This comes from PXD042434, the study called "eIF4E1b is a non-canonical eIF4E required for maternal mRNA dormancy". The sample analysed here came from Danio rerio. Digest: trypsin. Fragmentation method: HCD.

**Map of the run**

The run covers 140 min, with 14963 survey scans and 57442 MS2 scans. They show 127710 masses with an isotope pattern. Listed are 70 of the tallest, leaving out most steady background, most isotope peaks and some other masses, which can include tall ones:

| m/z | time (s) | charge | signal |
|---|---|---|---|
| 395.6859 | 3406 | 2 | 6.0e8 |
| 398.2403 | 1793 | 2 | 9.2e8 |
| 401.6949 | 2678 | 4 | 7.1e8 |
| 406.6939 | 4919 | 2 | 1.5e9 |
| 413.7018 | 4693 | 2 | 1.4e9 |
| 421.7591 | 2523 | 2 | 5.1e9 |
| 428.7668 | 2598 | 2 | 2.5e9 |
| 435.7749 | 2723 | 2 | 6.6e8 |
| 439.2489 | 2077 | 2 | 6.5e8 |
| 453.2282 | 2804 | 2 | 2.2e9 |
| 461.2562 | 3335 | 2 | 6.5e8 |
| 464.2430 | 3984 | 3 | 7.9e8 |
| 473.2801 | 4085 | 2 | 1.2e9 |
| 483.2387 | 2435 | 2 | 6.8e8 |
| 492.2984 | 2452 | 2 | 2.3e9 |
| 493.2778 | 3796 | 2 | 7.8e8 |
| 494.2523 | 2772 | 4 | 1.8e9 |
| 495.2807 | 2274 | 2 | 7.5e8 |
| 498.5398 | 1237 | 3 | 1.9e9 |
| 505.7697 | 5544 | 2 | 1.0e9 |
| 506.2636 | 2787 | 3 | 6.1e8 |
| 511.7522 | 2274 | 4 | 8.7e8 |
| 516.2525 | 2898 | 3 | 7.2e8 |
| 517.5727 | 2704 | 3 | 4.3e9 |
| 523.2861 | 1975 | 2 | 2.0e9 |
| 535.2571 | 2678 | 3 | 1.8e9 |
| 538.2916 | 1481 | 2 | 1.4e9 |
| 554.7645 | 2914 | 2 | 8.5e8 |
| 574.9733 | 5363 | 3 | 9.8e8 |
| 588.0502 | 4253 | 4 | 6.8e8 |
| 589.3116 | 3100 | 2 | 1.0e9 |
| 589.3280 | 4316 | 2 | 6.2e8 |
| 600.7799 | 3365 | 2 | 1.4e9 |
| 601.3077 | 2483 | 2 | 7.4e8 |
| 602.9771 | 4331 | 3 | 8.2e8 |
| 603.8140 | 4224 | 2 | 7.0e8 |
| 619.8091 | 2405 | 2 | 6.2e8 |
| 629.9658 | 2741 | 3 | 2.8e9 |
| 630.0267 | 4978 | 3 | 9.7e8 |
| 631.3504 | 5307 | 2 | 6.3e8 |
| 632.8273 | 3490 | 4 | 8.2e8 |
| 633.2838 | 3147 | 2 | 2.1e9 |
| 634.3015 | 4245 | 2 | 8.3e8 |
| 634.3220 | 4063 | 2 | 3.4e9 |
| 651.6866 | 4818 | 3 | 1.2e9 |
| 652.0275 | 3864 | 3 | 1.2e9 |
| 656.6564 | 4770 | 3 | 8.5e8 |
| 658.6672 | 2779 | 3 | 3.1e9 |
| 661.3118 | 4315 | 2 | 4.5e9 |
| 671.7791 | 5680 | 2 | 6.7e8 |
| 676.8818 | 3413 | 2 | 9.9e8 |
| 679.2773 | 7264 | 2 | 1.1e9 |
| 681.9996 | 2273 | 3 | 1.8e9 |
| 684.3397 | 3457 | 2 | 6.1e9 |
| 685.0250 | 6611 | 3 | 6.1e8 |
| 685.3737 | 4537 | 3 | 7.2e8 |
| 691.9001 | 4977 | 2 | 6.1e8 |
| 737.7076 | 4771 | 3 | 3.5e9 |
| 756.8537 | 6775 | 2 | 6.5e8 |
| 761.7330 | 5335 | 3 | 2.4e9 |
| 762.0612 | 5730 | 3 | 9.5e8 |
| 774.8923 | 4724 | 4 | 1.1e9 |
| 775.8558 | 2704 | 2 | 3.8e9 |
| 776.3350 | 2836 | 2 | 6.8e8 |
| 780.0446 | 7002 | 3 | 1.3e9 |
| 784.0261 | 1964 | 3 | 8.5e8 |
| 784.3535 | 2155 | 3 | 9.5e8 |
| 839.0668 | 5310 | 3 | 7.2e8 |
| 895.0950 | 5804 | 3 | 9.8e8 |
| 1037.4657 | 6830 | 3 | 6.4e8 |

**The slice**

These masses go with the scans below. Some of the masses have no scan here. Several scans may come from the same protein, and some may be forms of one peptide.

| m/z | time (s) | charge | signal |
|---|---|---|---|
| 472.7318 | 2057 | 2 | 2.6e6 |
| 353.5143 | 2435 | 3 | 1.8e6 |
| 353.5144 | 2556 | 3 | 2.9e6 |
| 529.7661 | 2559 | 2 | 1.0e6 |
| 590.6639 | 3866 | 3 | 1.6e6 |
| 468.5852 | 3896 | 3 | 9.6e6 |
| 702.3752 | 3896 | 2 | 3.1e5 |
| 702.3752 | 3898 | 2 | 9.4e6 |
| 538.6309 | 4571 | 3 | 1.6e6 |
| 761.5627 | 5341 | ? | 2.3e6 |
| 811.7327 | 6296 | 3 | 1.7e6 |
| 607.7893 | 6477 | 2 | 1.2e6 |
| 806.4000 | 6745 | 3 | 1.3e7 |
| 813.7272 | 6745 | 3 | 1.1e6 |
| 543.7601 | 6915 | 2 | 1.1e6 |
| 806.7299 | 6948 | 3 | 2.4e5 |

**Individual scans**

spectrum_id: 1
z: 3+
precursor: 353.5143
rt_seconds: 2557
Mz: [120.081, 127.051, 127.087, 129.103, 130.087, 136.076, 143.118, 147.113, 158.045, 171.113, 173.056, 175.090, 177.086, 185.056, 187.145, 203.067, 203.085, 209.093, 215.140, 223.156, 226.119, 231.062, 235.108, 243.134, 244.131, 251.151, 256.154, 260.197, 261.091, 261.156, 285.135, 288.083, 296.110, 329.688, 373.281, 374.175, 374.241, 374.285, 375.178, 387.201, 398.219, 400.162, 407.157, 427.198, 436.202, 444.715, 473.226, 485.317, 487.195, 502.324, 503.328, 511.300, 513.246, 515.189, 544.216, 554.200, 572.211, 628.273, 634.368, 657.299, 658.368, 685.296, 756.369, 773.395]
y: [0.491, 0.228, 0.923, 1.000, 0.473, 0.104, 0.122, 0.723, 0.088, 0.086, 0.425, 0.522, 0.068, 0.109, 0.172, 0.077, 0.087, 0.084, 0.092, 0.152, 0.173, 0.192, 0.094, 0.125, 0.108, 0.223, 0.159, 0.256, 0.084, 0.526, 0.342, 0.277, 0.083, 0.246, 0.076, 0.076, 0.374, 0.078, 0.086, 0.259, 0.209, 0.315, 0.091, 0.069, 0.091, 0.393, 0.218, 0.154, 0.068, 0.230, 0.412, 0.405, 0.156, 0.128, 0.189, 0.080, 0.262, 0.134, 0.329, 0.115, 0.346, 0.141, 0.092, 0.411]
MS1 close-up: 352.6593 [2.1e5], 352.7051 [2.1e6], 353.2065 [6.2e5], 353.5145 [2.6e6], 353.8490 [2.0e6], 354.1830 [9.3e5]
Interpreted peaks: y1 147.113 | y2 261.156 | y3 374.241 | y4 511.300 | y4++ 256.154 | y5 658.368 | y5++ 329.688 | y6 773.395 | y6++ 387.201 | y7++ 444.715 | y8++ 473.226 | b2 171.113 | b6 685.296 | y1-H2O 129.103 | y1-NH3 130.087 | y2-NH3 244.131 | y6-NH3 756.369 | y7-NH3++ 436.202 | a2 143.118 | a6 657.299 | internal-GN[Deamidated]D 288.083 | internal-FHI 398.219 | internal-DFH 400.162 | internal-DFHI 513.246 | internal-N[Deamidated]DFH 515.189 | immonium F 120.081
Proposed peptide: LGN[Deamidated]DFHINK (very strong)
Protein: Small ribosomal subunit protein eS17 (rps17, Q6P6F0)

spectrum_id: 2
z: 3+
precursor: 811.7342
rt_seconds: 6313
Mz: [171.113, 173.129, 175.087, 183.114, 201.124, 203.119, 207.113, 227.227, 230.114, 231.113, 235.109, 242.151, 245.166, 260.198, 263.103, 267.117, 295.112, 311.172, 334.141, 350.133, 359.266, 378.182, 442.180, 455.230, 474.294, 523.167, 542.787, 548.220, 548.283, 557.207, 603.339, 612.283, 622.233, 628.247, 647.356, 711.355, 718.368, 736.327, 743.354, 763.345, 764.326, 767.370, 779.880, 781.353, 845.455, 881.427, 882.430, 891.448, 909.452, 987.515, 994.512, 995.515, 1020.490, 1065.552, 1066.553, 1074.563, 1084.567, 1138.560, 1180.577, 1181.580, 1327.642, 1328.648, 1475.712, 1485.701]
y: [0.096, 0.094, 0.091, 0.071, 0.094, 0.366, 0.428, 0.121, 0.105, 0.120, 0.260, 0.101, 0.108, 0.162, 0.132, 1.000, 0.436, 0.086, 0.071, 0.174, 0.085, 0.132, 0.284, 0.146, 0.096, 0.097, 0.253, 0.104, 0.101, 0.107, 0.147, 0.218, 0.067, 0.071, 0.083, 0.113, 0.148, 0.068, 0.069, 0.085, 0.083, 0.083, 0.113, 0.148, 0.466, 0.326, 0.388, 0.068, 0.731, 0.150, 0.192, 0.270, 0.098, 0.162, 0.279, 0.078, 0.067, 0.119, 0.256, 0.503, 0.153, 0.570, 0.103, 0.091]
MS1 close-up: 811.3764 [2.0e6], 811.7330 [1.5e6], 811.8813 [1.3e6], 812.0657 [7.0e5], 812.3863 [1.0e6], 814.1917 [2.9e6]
Interpreted peaks: y5 612.283 | y6 711.355 | y8 909.452 | y8++ 455.230 | y10 1138.560 | b2 235.109 | b3 350.133 | b7 781.353 | y5-CH4SO 548.283 | y6-CH4SO 647.356 | y8-CH4SO 845.455 | y8-H2O 891.448 | y9-NH3 1020.490 | y10-CH4SO 1074.563 | b7-H2O 763.345 | b7-NH3 764.326 | a2 207.113
Proposed peptide: SFDFGNISSLQVTQPTVGM[Oxidation]NFK (strong)
Protein: Small ribosomal subunit protein eS17 (rps17, Q6P6F0)
Likely also present: M[Oxidation]FFDALYDEDVIK, charge 2, m/z 811.38; its peaks: y2 260.198 | b2 295.112 | y3 359.266 | b3 442.180 | y4 474.294 | b4 557.207 | y5 603.339 | b5 628.247 | y6 718.368 | y7 881.427 | y8 994.512 | y9 1065.552 | y10 1180.577 | y11 1327.642

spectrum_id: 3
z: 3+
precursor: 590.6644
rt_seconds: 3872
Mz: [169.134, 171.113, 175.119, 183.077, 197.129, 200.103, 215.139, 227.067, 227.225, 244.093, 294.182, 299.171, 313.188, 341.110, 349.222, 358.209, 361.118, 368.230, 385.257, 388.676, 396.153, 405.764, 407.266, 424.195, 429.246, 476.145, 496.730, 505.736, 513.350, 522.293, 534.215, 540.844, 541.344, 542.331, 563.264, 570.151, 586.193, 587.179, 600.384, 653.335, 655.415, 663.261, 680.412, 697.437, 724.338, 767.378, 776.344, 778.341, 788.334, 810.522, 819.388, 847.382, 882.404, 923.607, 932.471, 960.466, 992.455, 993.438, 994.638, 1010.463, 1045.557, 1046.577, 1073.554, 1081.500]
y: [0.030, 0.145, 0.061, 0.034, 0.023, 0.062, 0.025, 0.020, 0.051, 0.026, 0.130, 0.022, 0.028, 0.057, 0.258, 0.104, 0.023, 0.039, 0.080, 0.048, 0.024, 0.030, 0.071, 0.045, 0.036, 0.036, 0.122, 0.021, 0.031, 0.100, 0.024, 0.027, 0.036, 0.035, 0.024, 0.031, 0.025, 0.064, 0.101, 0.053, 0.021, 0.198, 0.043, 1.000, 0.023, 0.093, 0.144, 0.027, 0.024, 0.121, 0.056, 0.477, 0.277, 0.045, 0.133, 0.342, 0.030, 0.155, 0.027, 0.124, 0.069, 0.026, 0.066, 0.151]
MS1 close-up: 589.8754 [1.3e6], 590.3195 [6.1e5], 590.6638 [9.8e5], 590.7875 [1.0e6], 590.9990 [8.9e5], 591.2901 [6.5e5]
Interpreted peaks: y1 175.119 | y3 385.257 | y4 513.350 | y5 600.384 | y6 697.437 | y6++ 349.222 | y7 810.522 | y7++ 405.764 | y8 923.607 | y9 994.638 | b4 534.215 | b5 663.261 | b6 776.344 | b6++ 388.676 | b7 847.382 | b7++ 424.195 | b8 960.466 | b9 1073.554 | y3-NH3 368.230 | y6-NH3 680.412 | a7 819.388 | a8 932.471 | a9 1045.557 | internal-PSK 313.188
Proposed peptide: RVC[+45.9877]EEIAIIPSKPLR (strong)
Protein: Small ribosomal subunit protein eS17 (rps17, Q6P6F0)
Likely also present: VAQDNMDLFK, charge 2, m/z 590.79; its peaks: b2 171.113 | y2 294.182 | b3 299.171 | y3 407.266 | y4 522.293 | y5 653.335 | y6 767.378 | y7 882.404 | y8 1010.463 | y9 1081.500

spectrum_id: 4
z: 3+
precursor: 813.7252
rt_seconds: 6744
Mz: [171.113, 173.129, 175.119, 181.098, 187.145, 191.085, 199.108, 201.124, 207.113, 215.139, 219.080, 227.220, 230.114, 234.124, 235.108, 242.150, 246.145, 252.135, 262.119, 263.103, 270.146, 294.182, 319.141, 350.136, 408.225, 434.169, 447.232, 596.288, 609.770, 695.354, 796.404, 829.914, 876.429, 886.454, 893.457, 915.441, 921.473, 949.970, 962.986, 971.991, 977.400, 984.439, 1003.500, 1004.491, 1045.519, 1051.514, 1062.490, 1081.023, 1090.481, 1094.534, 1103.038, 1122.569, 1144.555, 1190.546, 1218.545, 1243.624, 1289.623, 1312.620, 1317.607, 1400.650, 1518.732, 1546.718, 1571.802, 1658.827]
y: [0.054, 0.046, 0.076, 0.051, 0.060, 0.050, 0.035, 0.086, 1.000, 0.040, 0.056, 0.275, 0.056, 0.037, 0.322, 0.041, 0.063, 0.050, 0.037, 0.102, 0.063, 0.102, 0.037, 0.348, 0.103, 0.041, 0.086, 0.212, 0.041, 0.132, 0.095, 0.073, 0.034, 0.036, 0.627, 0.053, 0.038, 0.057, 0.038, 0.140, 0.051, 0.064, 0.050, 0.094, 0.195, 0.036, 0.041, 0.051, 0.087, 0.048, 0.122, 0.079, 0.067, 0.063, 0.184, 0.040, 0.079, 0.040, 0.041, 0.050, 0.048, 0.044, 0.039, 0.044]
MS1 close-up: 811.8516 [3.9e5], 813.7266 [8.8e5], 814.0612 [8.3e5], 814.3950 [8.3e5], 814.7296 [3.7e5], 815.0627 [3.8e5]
Interpreted peaks: no assignments
Proposed peptide: no confident match

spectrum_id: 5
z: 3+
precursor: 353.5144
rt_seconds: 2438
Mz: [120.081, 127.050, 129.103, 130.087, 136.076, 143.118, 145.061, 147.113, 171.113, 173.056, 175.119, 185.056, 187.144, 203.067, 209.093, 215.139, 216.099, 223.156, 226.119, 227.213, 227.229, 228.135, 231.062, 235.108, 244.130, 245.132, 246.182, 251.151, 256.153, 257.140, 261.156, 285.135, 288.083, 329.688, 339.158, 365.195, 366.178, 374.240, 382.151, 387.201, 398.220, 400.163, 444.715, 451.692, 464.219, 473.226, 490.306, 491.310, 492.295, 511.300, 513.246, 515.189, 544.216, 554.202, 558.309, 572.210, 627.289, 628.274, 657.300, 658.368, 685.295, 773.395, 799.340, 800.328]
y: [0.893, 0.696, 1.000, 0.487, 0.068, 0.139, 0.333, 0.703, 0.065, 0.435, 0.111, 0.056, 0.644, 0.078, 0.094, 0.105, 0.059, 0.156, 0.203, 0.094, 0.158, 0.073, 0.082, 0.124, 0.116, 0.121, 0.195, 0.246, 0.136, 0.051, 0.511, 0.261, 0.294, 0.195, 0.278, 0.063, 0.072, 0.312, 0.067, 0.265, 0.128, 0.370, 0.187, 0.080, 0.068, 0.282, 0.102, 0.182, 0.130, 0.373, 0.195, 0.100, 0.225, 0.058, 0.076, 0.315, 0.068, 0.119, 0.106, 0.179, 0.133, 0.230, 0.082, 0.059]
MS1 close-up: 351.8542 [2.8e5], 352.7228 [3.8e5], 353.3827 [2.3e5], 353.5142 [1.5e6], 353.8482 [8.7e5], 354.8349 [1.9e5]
The same precursor as scan 1, but 2 min earlier. Shared peaks include scan 1's y4, y4++, y5, y5++, y6, y6++, y7++ and y8++.
Interpreted peaks: y1 147.113 | y2 261.156 | y3 374.240 | y4 511.300 | y4++ 256.153 | y5 658.368 | y5++ 329.688 | y6 773.395 | y6++ 387.201 | y7++ 444.715 | y8++ 473.226 | b2 171.113 | b6 685.295 | y1-H2O 129.103 | y1-NH3 130.087 | y2-NH3 244.130 | y8-H2O++ 464.219 | a2 143.118 | a6 657.300 | internal-GN[Deamidated]D 288.083 | internal-HIN 365.195 | internal-FHI 398.220 | internal-DFH 400.163 | internal-DFHI 513.246 | internal-N[Deamidated]DFH 515.189 | immonium F 120.081
Proposed peptide: LGN[Deamidated]DFHINK (very strong)
Protein: Small ribosomal subunit protein eS17 (rps17, Q6P6F0)

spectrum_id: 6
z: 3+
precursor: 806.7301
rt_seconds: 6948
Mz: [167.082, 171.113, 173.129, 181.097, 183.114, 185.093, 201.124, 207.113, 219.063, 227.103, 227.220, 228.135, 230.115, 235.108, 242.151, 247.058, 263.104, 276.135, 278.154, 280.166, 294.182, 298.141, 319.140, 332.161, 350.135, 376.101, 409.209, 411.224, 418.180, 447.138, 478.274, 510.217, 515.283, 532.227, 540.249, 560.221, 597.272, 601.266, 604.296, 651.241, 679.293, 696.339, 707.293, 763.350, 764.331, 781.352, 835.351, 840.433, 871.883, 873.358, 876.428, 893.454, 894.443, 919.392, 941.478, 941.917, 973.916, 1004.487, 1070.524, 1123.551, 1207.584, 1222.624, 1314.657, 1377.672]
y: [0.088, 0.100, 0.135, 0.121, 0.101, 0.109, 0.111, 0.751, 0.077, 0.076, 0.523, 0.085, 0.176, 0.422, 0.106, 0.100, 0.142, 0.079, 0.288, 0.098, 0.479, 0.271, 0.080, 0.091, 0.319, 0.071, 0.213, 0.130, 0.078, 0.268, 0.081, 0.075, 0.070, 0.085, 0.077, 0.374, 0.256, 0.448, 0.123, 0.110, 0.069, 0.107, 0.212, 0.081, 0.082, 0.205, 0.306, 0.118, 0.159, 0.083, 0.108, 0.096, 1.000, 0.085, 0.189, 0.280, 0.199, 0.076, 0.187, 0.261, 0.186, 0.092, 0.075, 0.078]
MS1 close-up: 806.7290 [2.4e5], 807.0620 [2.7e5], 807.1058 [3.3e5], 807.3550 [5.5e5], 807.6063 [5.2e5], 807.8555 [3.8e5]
Relative to scan 2, the neutral mass is about 15.01 Da lighter. The peaks in common include that scan's b2, b3 and b7. Shifted by that mass: that scan's y5 to 597.272, y6 to 696.339, y8 to 894.443, y10 to 1123.551.
Interpreted peaks: y2 294.182 | y3 409.209 | y4 540.249 | y5 597.272 | y6 696.339 | y8 894.443 | y10 1123.551 | y11 1222.624 | b2 235.108 | b3 350.135 | b7 781.352 | y8-H2O 876.428 | y9-H2O 1004.487 | b6-NH3 651.241 | b7-H2O 763.350 | b7-NH3 764.331 | a2 207.113 | internal-FGN 319.140 | internal-PTVGMN[Deamidated] 601.266
Proposed peptide: SFDFGNISSLQVTQPTVGMN[Deamidated]FK (very strong)
Protein: Small ribosomal subunit protein eS17 (rps17, Q6P6F0)

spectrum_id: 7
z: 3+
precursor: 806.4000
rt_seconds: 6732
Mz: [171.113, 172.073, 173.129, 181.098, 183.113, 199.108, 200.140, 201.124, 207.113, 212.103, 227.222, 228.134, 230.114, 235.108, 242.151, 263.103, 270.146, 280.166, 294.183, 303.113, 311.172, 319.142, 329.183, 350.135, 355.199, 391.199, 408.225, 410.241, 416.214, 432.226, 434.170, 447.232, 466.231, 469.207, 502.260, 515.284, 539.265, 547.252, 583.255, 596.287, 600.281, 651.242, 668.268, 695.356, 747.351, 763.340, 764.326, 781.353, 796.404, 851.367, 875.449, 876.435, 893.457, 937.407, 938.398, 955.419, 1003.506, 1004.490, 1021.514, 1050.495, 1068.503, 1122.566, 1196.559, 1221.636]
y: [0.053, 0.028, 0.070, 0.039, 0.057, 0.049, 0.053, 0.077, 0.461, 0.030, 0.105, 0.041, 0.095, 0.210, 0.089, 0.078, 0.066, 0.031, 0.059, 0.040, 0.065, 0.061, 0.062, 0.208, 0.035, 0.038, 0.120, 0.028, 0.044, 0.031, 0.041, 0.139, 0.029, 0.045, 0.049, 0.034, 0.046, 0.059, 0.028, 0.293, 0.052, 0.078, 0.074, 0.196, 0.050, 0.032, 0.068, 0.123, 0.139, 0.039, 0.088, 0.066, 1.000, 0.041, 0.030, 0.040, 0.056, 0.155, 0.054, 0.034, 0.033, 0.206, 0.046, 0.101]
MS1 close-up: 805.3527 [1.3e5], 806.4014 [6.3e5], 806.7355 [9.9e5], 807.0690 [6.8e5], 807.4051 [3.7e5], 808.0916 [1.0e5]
Compared with scan 6, the neutral mass is about 0.99 Da lighter. Recurring here: that scan's b2, b3, b7 and y2. Moved by the same mass: that scan's y3 to 408.225, y4 to 539.265, y5 to 596.287, y6 to 695.356, y8 to 893.457.
Interpreted peaks: y2 294.183 | y3 408.225 | y4 539.265 | y5 596.287 | y6 695.356 | y7 796.404 | y8 893.457 | y8++ 447.232 | y9 1021.514 | y10 1122.566 | y11 1221.636 | b2 235.108 | b3 350.135 | b6 668.268 | b7 781.353 | b9 955.419 | b10 1068.503 | b11 1196.559 | y3-NH3 391.199 | y8-NH3 876.435 | y9-H2O 1003.506 | y9-NH3 1004.490 | y9-H2O++ 502.260 | b6-NH3 651.242 | b7-H2O 763.340 | b7-NH3 764.326 | b8-NH3 851.367 | b9-H2O 937.407 | b9-NH3 938.398 | b10-H2O 1050.495 | a2 207.113 | internal-PT-CO 171.113 | internal-GN 172.073 | internal-IS-CO 173.129 | internal-PT-H2O 181.098 | internal-IS-H2O 183.113 | internal-PT 199.108 | internal-NI-CO 200.140 | internal-IS 201.124 | internal-TQ-H2O 212.103 | internal-NI 228.134 | internal-TQ 230.114 | internal-LQ 242.151 | internal-FD 263.103 | internal-GMN 303.113 | internal-SLQ-H2O 311.172 | internal-FGN 319.142 | internal-SLQ 329.183 | internal-PTVG 355.199 | internal-SSLQ 416.214 | internal-FGNI 432.226 | internal-DFGN 434.170 | internal-PTVGMN 600.281
Proposed peptide: SFDFGNISSLQVTQPTVGMNFK (very strong)
Protein: Small ribosomal subunit protein eS17 (rps17, Q6P6F0)

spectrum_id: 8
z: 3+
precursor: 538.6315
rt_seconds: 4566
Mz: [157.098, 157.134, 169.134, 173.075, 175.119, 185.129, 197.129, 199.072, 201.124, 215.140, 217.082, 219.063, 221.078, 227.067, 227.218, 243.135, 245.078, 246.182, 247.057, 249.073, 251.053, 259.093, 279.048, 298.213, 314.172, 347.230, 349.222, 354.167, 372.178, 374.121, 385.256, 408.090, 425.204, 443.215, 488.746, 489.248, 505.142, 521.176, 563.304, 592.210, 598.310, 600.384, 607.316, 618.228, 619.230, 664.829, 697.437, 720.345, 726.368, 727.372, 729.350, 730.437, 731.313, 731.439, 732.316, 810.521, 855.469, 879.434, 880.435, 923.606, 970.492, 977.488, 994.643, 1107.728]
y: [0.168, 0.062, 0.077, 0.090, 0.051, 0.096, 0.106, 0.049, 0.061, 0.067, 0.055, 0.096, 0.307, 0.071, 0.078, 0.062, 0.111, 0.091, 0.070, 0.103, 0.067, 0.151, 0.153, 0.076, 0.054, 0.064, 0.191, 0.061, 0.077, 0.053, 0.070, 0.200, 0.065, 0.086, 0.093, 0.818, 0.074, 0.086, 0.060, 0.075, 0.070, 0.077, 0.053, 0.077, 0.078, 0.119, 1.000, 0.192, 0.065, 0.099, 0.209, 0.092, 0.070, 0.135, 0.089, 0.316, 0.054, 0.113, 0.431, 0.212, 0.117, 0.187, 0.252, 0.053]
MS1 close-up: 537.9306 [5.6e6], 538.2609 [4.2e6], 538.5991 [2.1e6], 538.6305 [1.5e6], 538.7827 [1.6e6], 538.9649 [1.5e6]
Compared with scan 3, this peptide measures about 156.10 Da lighter. The peaks in common include that scan's y1, y3, y5, y6, y6++, y7, y8 and y9.
Interpreted peaks: y1 175.119 | y3 385.256 | y5 600.384 | y6 697.437 | y6++ 349.222 | y7 810.521 | y8 923.606 | y9 994.643 | y10 1107.728 | b2 249.073 | a2 221.078 | internal-IAI 298.213 | internal-EIA 314.172 | internal-EEI-H2O 354.167 | internal-EEI 372.178 | internal-C[+45.9877]EE 408.090 | internal-EEIA 443.215 | internal-C[+45.9877]EEI 521.176
Proposed peptide: VC[+45.9877]EEIAIIPSKPLR (strong)
Protein: Small ribosomal subunit protein eS17 (rps17, Q6P6F0)

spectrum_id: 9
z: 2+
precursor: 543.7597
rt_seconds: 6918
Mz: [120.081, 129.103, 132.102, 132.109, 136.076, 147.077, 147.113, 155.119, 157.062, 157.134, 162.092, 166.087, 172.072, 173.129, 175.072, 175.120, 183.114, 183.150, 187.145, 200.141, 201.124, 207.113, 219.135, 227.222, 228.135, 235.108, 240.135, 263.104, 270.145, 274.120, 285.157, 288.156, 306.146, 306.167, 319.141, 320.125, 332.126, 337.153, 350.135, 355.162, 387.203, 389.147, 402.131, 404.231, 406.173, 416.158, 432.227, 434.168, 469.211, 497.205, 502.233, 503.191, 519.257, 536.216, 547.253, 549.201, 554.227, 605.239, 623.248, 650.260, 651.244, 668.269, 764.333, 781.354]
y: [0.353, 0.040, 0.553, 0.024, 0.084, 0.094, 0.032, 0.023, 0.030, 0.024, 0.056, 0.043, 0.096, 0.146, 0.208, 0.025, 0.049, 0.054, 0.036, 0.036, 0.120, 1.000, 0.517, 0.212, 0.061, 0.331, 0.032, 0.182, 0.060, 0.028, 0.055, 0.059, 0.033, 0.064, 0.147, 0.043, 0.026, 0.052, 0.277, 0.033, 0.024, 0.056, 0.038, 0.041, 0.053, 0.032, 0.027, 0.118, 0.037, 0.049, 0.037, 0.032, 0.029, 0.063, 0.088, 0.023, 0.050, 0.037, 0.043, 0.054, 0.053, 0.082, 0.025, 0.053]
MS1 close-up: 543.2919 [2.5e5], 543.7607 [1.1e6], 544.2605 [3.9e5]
Compared with scan 7, this peptide measures about 1330.67 Da lighter. Recurring here: that scan's b2, b3, b6 and b7.
Interpreted peaks: y1 132.102 | y2 219.135 | y3 306.167 | b2 235.108 | b3 350.135 | b4 497.205 | b5 554.227 | b6 668.269 | b7 781.354 | y2-H2O 201.124 | y3-H2O 288.156 | b3-H2O 332.126 | b5-H2O 536.216 | b6-H2O 650.260 | b6-NH3 651.244 | b7-NH3 764.333 | a2 207.113 | a4 469.211 | internal-SS-CO 147.077 | internal-SS-H2O 157.062 | internal-GN 172.072 | internal-SS 175.072 | internal-NI-CO 200.141 | internal-NI 228.135 | internal-FD 263.104 | internal-GNI 285.157 | internal-FGN 319.141 | internal-DFG 320.125 | internal-FGNI 432.227 | internal-DFGN 434.168 | immonium F 120.081
Proposed peptide: SFDFGNISSL (very strong)
Protein: Small ribosomal subunit protein eS17 (rps17, Q6P6F0)

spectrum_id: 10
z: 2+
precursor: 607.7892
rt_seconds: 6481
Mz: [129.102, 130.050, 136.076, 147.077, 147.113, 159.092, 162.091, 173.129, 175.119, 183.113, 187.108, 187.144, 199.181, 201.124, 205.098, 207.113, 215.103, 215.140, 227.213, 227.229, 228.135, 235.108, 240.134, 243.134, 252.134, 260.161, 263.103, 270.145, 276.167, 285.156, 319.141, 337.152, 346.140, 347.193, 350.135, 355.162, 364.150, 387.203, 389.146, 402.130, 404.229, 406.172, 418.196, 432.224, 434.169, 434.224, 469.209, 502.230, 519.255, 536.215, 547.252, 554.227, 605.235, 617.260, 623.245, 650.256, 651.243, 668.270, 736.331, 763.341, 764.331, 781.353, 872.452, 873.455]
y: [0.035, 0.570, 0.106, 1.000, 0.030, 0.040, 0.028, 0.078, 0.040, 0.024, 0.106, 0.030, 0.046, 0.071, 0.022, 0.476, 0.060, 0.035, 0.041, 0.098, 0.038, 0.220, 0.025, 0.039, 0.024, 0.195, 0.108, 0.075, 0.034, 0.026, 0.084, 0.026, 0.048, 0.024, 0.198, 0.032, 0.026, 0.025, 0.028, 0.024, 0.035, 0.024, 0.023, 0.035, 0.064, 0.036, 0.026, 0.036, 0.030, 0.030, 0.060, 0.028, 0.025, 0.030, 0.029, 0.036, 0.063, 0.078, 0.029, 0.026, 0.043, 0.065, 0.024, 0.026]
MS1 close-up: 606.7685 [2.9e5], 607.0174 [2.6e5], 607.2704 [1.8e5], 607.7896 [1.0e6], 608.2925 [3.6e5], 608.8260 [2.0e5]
Against scan 9, this peptide measures about 128.06 Da heavier. Recurring here: that scan's b2, b3, b5, b6 and b7. Shifted by that mass: scan 9's y1 to 260.161 (y2 here), y2 to 347.193 (y3 here), y3 to 434.224 (y4 here).
Interpreted peaks: y1 147.077 | y2 260.161 | y3 347.193 | y4 434.224 | b2 235.108 | b3 350.135 | b5 554.227 | b6 668.270 | b7 781.353 | y1-NH3 130.050 | y2-NH3 243.134 | b5-H2O 536.215 | b6-H2O 650.256 | b6-NH3 651.243 | b7-H2O 763.341 | b7-NH3 764.331 | a2 207.113 | internal-IS-CO 173.129 | internal-IS-H2O 183.113 | internal-IS 201.124 | internal-FG 205.098 | internal-NI 228.135 | internal-FD 263.103 | internal-GNI 285.156 | internal-FGN 319.141 | internal-FGNI 432.224 | internal-DFGN 434.169
Proposed peptide: SFDFGNISSLQ (very strong)
Protein: Small ribosomal subunit protein eS17 (rps17, Q6P6F0)

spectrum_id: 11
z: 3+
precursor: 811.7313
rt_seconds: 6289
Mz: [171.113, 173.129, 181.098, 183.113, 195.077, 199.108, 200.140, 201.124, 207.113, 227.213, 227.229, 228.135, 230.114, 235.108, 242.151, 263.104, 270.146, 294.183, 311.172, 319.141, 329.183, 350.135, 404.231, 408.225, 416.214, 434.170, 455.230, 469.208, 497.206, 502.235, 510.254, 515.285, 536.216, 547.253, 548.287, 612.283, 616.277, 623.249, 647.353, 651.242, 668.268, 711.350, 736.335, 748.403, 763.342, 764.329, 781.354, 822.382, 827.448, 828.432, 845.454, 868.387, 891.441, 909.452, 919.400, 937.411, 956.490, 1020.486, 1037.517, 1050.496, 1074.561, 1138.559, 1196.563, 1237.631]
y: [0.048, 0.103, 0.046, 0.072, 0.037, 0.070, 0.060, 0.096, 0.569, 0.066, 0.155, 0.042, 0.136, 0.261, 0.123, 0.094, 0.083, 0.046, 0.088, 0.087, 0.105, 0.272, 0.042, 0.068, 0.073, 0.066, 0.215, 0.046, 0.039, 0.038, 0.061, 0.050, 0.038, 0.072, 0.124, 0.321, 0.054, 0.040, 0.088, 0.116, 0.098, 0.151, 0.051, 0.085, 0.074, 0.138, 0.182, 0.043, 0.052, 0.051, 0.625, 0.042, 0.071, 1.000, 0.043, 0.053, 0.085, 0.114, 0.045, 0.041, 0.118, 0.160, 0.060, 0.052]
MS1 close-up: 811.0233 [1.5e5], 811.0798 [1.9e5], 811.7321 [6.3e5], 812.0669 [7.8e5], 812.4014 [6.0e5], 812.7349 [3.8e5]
Same precursor as scan 2 and at about the same time. Recurring here: that scan's b2, b3, b7, y5, y6, y8, y8++ and y10.
Interpreted peaks: y2 294.183 | y3 408.225 | y5 612.283 | y6 711.350 | y8 909.452 | y8++ 455.230 | y9 1037.517 | y10 1138.559 | y11 1237.631 | b2 235.108 | b3 350.135 | b4 497.206 | b6 668.268 | b7 781.354 | b8 868.387 | b11 1196.563 | y5-CH4SO 548.287 | y6-CH4SO 647.353 | y7-CH4SO 748.403 | y8-CH4SO 845.454 | y8-H2O 891.441 | y9-NH3 1020.486 | y9-H2O++ 510.254 | y10-CH4SO 1074.561 | b5-H2O 536.216 | b6-NH3 651.242 | b7-H2O 763.342 | b7-NH3 764.329 | b9-H2O 937.411 | b10-H2O 1050.496 | a2 207.113 | a4 469.208 | internal-PT-CO 171.113 | internal-IS-CO 173.129 | internal-PT-H2O 181.098 | internal-IS-H2O 183.113 | internal-PT 199.108 | internal-NI-CO 200.140 | internal-IS 201.124 | internal-NI 228.135 | internal-TQ 230.114 | internal-LQ 242.151 | internal-FD 263.104 | internal-SLQ-H2O 311.172 | internal-FGN 319.141 | internal-SLQ 329.183 | internal-SSLQ 416.214 | internal-DFGN 434.170 | internal-PTVGM[Oxidation] 502.235 | internal-PTVGM[Oxidation]N 616.277
Proposed peptide: SFDFGNISSLQVTQPTVGM[Oxidation]NFK (very strong)
Protein: Small ribosomal subunit protein eS17 (rps17, Q6P6F0)

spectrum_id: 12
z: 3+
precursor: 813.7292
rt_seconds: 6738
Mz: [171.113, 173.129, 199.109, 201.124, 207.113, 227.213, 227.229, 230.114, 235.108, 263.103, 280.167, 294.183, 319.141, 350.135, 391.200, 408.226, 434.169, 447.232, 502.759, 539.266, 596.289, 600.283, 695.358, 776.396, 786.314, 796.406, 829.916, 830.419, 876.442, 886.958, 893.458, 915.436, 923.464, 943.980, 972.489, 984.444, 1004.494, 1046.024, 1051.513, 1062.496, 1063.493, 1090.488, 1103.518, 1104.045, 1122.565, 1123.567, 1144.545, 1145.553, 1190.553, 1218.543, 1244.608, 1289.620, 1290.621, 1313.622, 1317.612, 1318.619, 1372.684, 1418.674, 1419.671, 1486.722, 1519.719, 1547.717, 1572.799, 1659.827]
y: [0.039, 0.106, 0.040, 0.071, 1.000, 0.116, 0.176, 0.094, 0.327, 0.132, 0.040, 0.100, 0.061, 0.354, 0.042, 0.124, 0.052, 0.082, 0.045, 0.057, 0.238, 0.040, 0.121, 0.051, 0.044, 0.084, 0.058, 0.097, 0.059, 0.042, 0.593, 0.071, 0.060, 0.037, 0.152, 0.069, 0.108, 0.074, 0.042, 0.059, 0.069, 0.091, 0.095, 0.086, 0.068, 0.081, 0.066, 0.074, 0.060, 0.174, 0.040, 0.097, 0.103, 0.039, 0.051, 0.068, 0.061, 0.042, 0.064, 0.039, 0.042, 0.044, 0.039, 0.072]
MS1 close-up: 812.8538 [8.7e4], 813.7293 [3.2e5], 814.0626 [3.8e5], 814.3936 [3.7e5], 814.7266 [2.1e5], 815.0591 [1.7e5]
Interpreted peaks: no assignments
Proposed peptide: no peptide assigned

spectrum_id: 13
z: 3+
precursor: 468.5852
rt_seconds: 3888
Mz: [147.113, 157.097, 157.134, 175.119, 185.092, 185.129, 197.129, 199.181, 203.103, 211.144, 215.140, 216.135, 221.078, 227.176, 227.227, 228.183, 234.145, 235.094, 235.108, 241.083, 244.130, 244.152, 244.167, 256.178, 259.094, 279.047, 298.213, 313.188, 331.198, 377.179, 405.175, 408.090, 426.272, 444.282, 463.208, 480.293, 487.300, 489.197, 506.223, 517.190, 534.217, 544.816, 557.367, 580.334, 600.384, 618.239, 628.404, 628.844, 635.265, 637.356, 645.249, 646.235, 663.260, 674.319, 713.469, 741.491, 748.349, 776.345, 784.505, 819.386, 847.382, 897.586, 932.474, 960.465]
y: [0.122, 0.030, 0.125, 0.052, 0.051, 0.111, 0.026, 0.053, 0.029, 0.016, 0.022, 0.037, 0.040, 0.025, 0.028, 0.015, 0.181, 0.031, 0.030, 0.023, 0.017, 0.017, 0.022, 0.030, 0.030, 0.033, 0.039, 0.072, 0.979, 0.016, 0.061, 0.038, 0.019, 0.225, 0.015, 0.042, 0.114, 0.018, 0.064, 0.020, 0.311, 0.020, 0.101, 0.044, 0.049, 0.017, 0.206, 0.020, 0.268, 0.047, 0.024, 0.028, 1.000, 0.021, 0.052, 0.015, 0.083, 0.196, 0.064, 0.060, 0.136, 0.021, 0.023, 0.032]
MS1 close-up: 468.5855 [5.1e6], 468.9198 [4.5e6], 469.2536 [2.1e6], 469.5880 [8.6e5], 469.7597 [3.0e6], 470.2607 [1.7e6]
Relative to scan 3, the neutral mass is about 366.24 Da lighter. Shared peaks include scan 3's b4, b5, b6, b7 and b8. Shifted by that mass: that scan's y4 to 147.113 (y1 here), y5 to 234.145 (y2 here), y6 to 331.198 (y3 here), y7 to 444.282 (y4 here), y8 to 557.367 (y5 here).
Interpreted peaks: y1 147.113 | y2 234.145 | y3 331.198 | y4 444.282 | y5 557.367 | y6 628.404 | y7 741.491 | b2 256.178 | b3 405.175 | b4 534.217 | b5 663.260 | b6 776.345 | b7 847.382 | b8 960.465 | y2-H2O 216.135 | y3-H2O 313.188 | y3-H2O++ 157.097 | y4-H2O 426.272 | b4-NH3 517.190 | b5-H2O 645.249 | b5-NH3 646.235 | a2 228.183 | a3 377.179 | a4 506.223 | a5 635.265 | a6 748.349 | a7 819.386 | a8 932.474 | internal-IA-CO 157.134 | internal-PS 185.092 | internal-IA 185.129 | internal-II-CO 199.181 | internal-IP 211.144 | internal-II 227.176 | internal-EE-H2O 241.083 | internal-EE 259.094 | internal-C[+45.9877]E 279.047 | internal-IAI 298.213 | internal-C[+45.9877]EE 408.090
Proposed peptide: RVC[+45.9877]EEIAIIPSK (strong)
Protein: Small ribosomal subunit protein eS17 (rps17, Q6P6F0)

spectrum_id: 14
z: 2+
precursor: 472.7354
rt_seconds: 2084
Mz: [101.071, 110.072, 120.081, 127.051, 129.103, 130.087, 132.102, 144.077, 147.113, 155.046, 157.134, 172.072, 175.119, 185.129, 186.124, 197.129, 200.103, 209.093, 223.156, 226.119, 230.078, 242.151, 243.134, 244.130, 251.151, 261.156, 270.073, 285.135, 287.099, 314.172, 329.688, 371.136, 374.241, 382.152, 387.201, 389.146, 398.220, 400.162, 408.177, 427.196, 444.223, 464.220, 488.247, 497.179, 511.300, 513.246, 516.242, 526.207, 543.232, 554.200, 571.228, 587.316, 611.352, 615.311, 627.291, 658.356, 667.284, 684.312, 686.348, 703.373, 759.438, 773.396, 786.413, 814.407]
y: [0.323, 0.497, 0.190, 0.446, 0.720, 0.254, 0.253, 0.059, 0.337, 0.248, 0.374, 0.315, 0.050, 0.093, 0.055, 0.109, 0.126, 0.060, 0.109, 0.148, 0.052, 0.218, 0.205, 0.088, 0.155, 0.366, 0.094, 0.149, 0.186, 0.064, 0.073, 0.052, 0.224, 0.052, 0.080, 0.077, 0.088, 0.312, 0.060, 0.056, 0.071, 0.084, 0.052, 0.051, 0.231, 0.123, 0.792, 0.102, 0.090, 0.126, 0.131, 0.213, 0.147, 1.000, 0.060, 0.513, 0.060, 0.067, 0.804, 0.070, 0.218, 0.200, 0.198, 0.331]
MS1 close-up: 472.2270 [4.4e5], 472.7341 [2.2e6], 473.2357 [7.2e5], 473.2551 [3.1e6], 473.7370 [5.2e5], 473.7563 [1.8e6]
Against scan 1, the neutral mass is about 114.06 Da lighter. Shared peaks include scan 1's y1, y2, y3, y4, y5++, y6 and y6++. Moved by the same mass: scan 1's b6 to 571.228 (b5 here).
Interpreted peaks: y1 147.113 | y2 261.156 | y3 374.241 | y4 511.300 | y5++ 329.688 | y6 773.396 | y6++ 387.201 | y7++ 444.223 | b2 172.072 | b3 287.099 | b5 571.228 | b6 684.312 | y1-H2O 129.103 | y1-NH3 130.087 | y2-NH3 244.130 | b2-NH3 155.046 | b3-NH3 270.073 | b5-NH3 554.200 | b6-NH3 667.284 | a2 144.077 | a5 543.232 | parent-NH3++ 464.220 | internal-FHI 398.220 | internal-DFH 400.162 | internal-DFHI 513.246 | immonium H 110.072 | immonium F 120.081
Proposed peptide: GNDFHINK (very strong)
Protein: Small ribosomal subunit protein eS17 (rps17, Q6P6F0)

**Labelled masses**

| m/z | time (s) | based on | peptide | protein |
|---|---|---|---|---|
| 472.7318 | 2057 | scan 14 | GNDFHINK | rps17 |
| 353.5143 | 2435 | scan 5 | LGN[Deamidated]DFHINK | rps17 |
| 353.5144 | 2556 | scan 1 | LGN[Deamidated]DFHINK | rps17 |
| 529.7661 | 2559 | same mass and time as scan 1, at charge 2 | LGN[Deamidated]DFHINK | rps17 |
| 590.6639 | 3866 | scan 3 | RVC[+45.9877]EEIAIIPSKPLR | rps17 |
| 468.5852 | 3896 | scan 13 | RVC[+45.9877]EEIAIIPSK | rps17 |
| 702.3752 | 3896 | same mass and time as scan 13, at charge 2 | RVC[+45.9877]EEIAIIPSK | rps17 |
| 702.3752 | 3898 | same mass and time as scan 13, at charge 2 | RVC[+45.9877]EEIAIIPSK | rps17 |
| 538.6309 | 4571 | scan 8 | VC[+45.9877]EEIAIIPSKPLR | rps17 |
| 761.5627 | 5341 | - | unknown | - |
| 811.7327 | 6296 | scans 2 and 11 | SFDFGNISSLQVTQPTVGM[Oxidation]NFK | rps17 |
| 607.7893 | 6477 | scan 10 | SFDFGNISSLQ | rps17 |
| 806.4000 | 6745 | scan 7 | SFDFGNISSLQVTQPTVGMNFK | rps17 |
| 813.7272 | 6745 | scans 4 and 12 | unknown | - |
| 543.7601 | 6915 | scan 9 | SFDFGNISSL | rps17 |
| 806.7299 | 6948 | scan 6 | SFDFGNISSLQVTQPTVGMN[Deamidated]FK | rps17 |

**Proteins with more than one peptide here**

- Scans 1, 2, 3, 5, 6, 7, 8, 9, 10, 11, 13 and 14: 8 peptides of Small ribosomal subunit protein eS17 (rps17, Q6P6F0). These scans cover residues 24-47 and 108-129 of its 134 residues.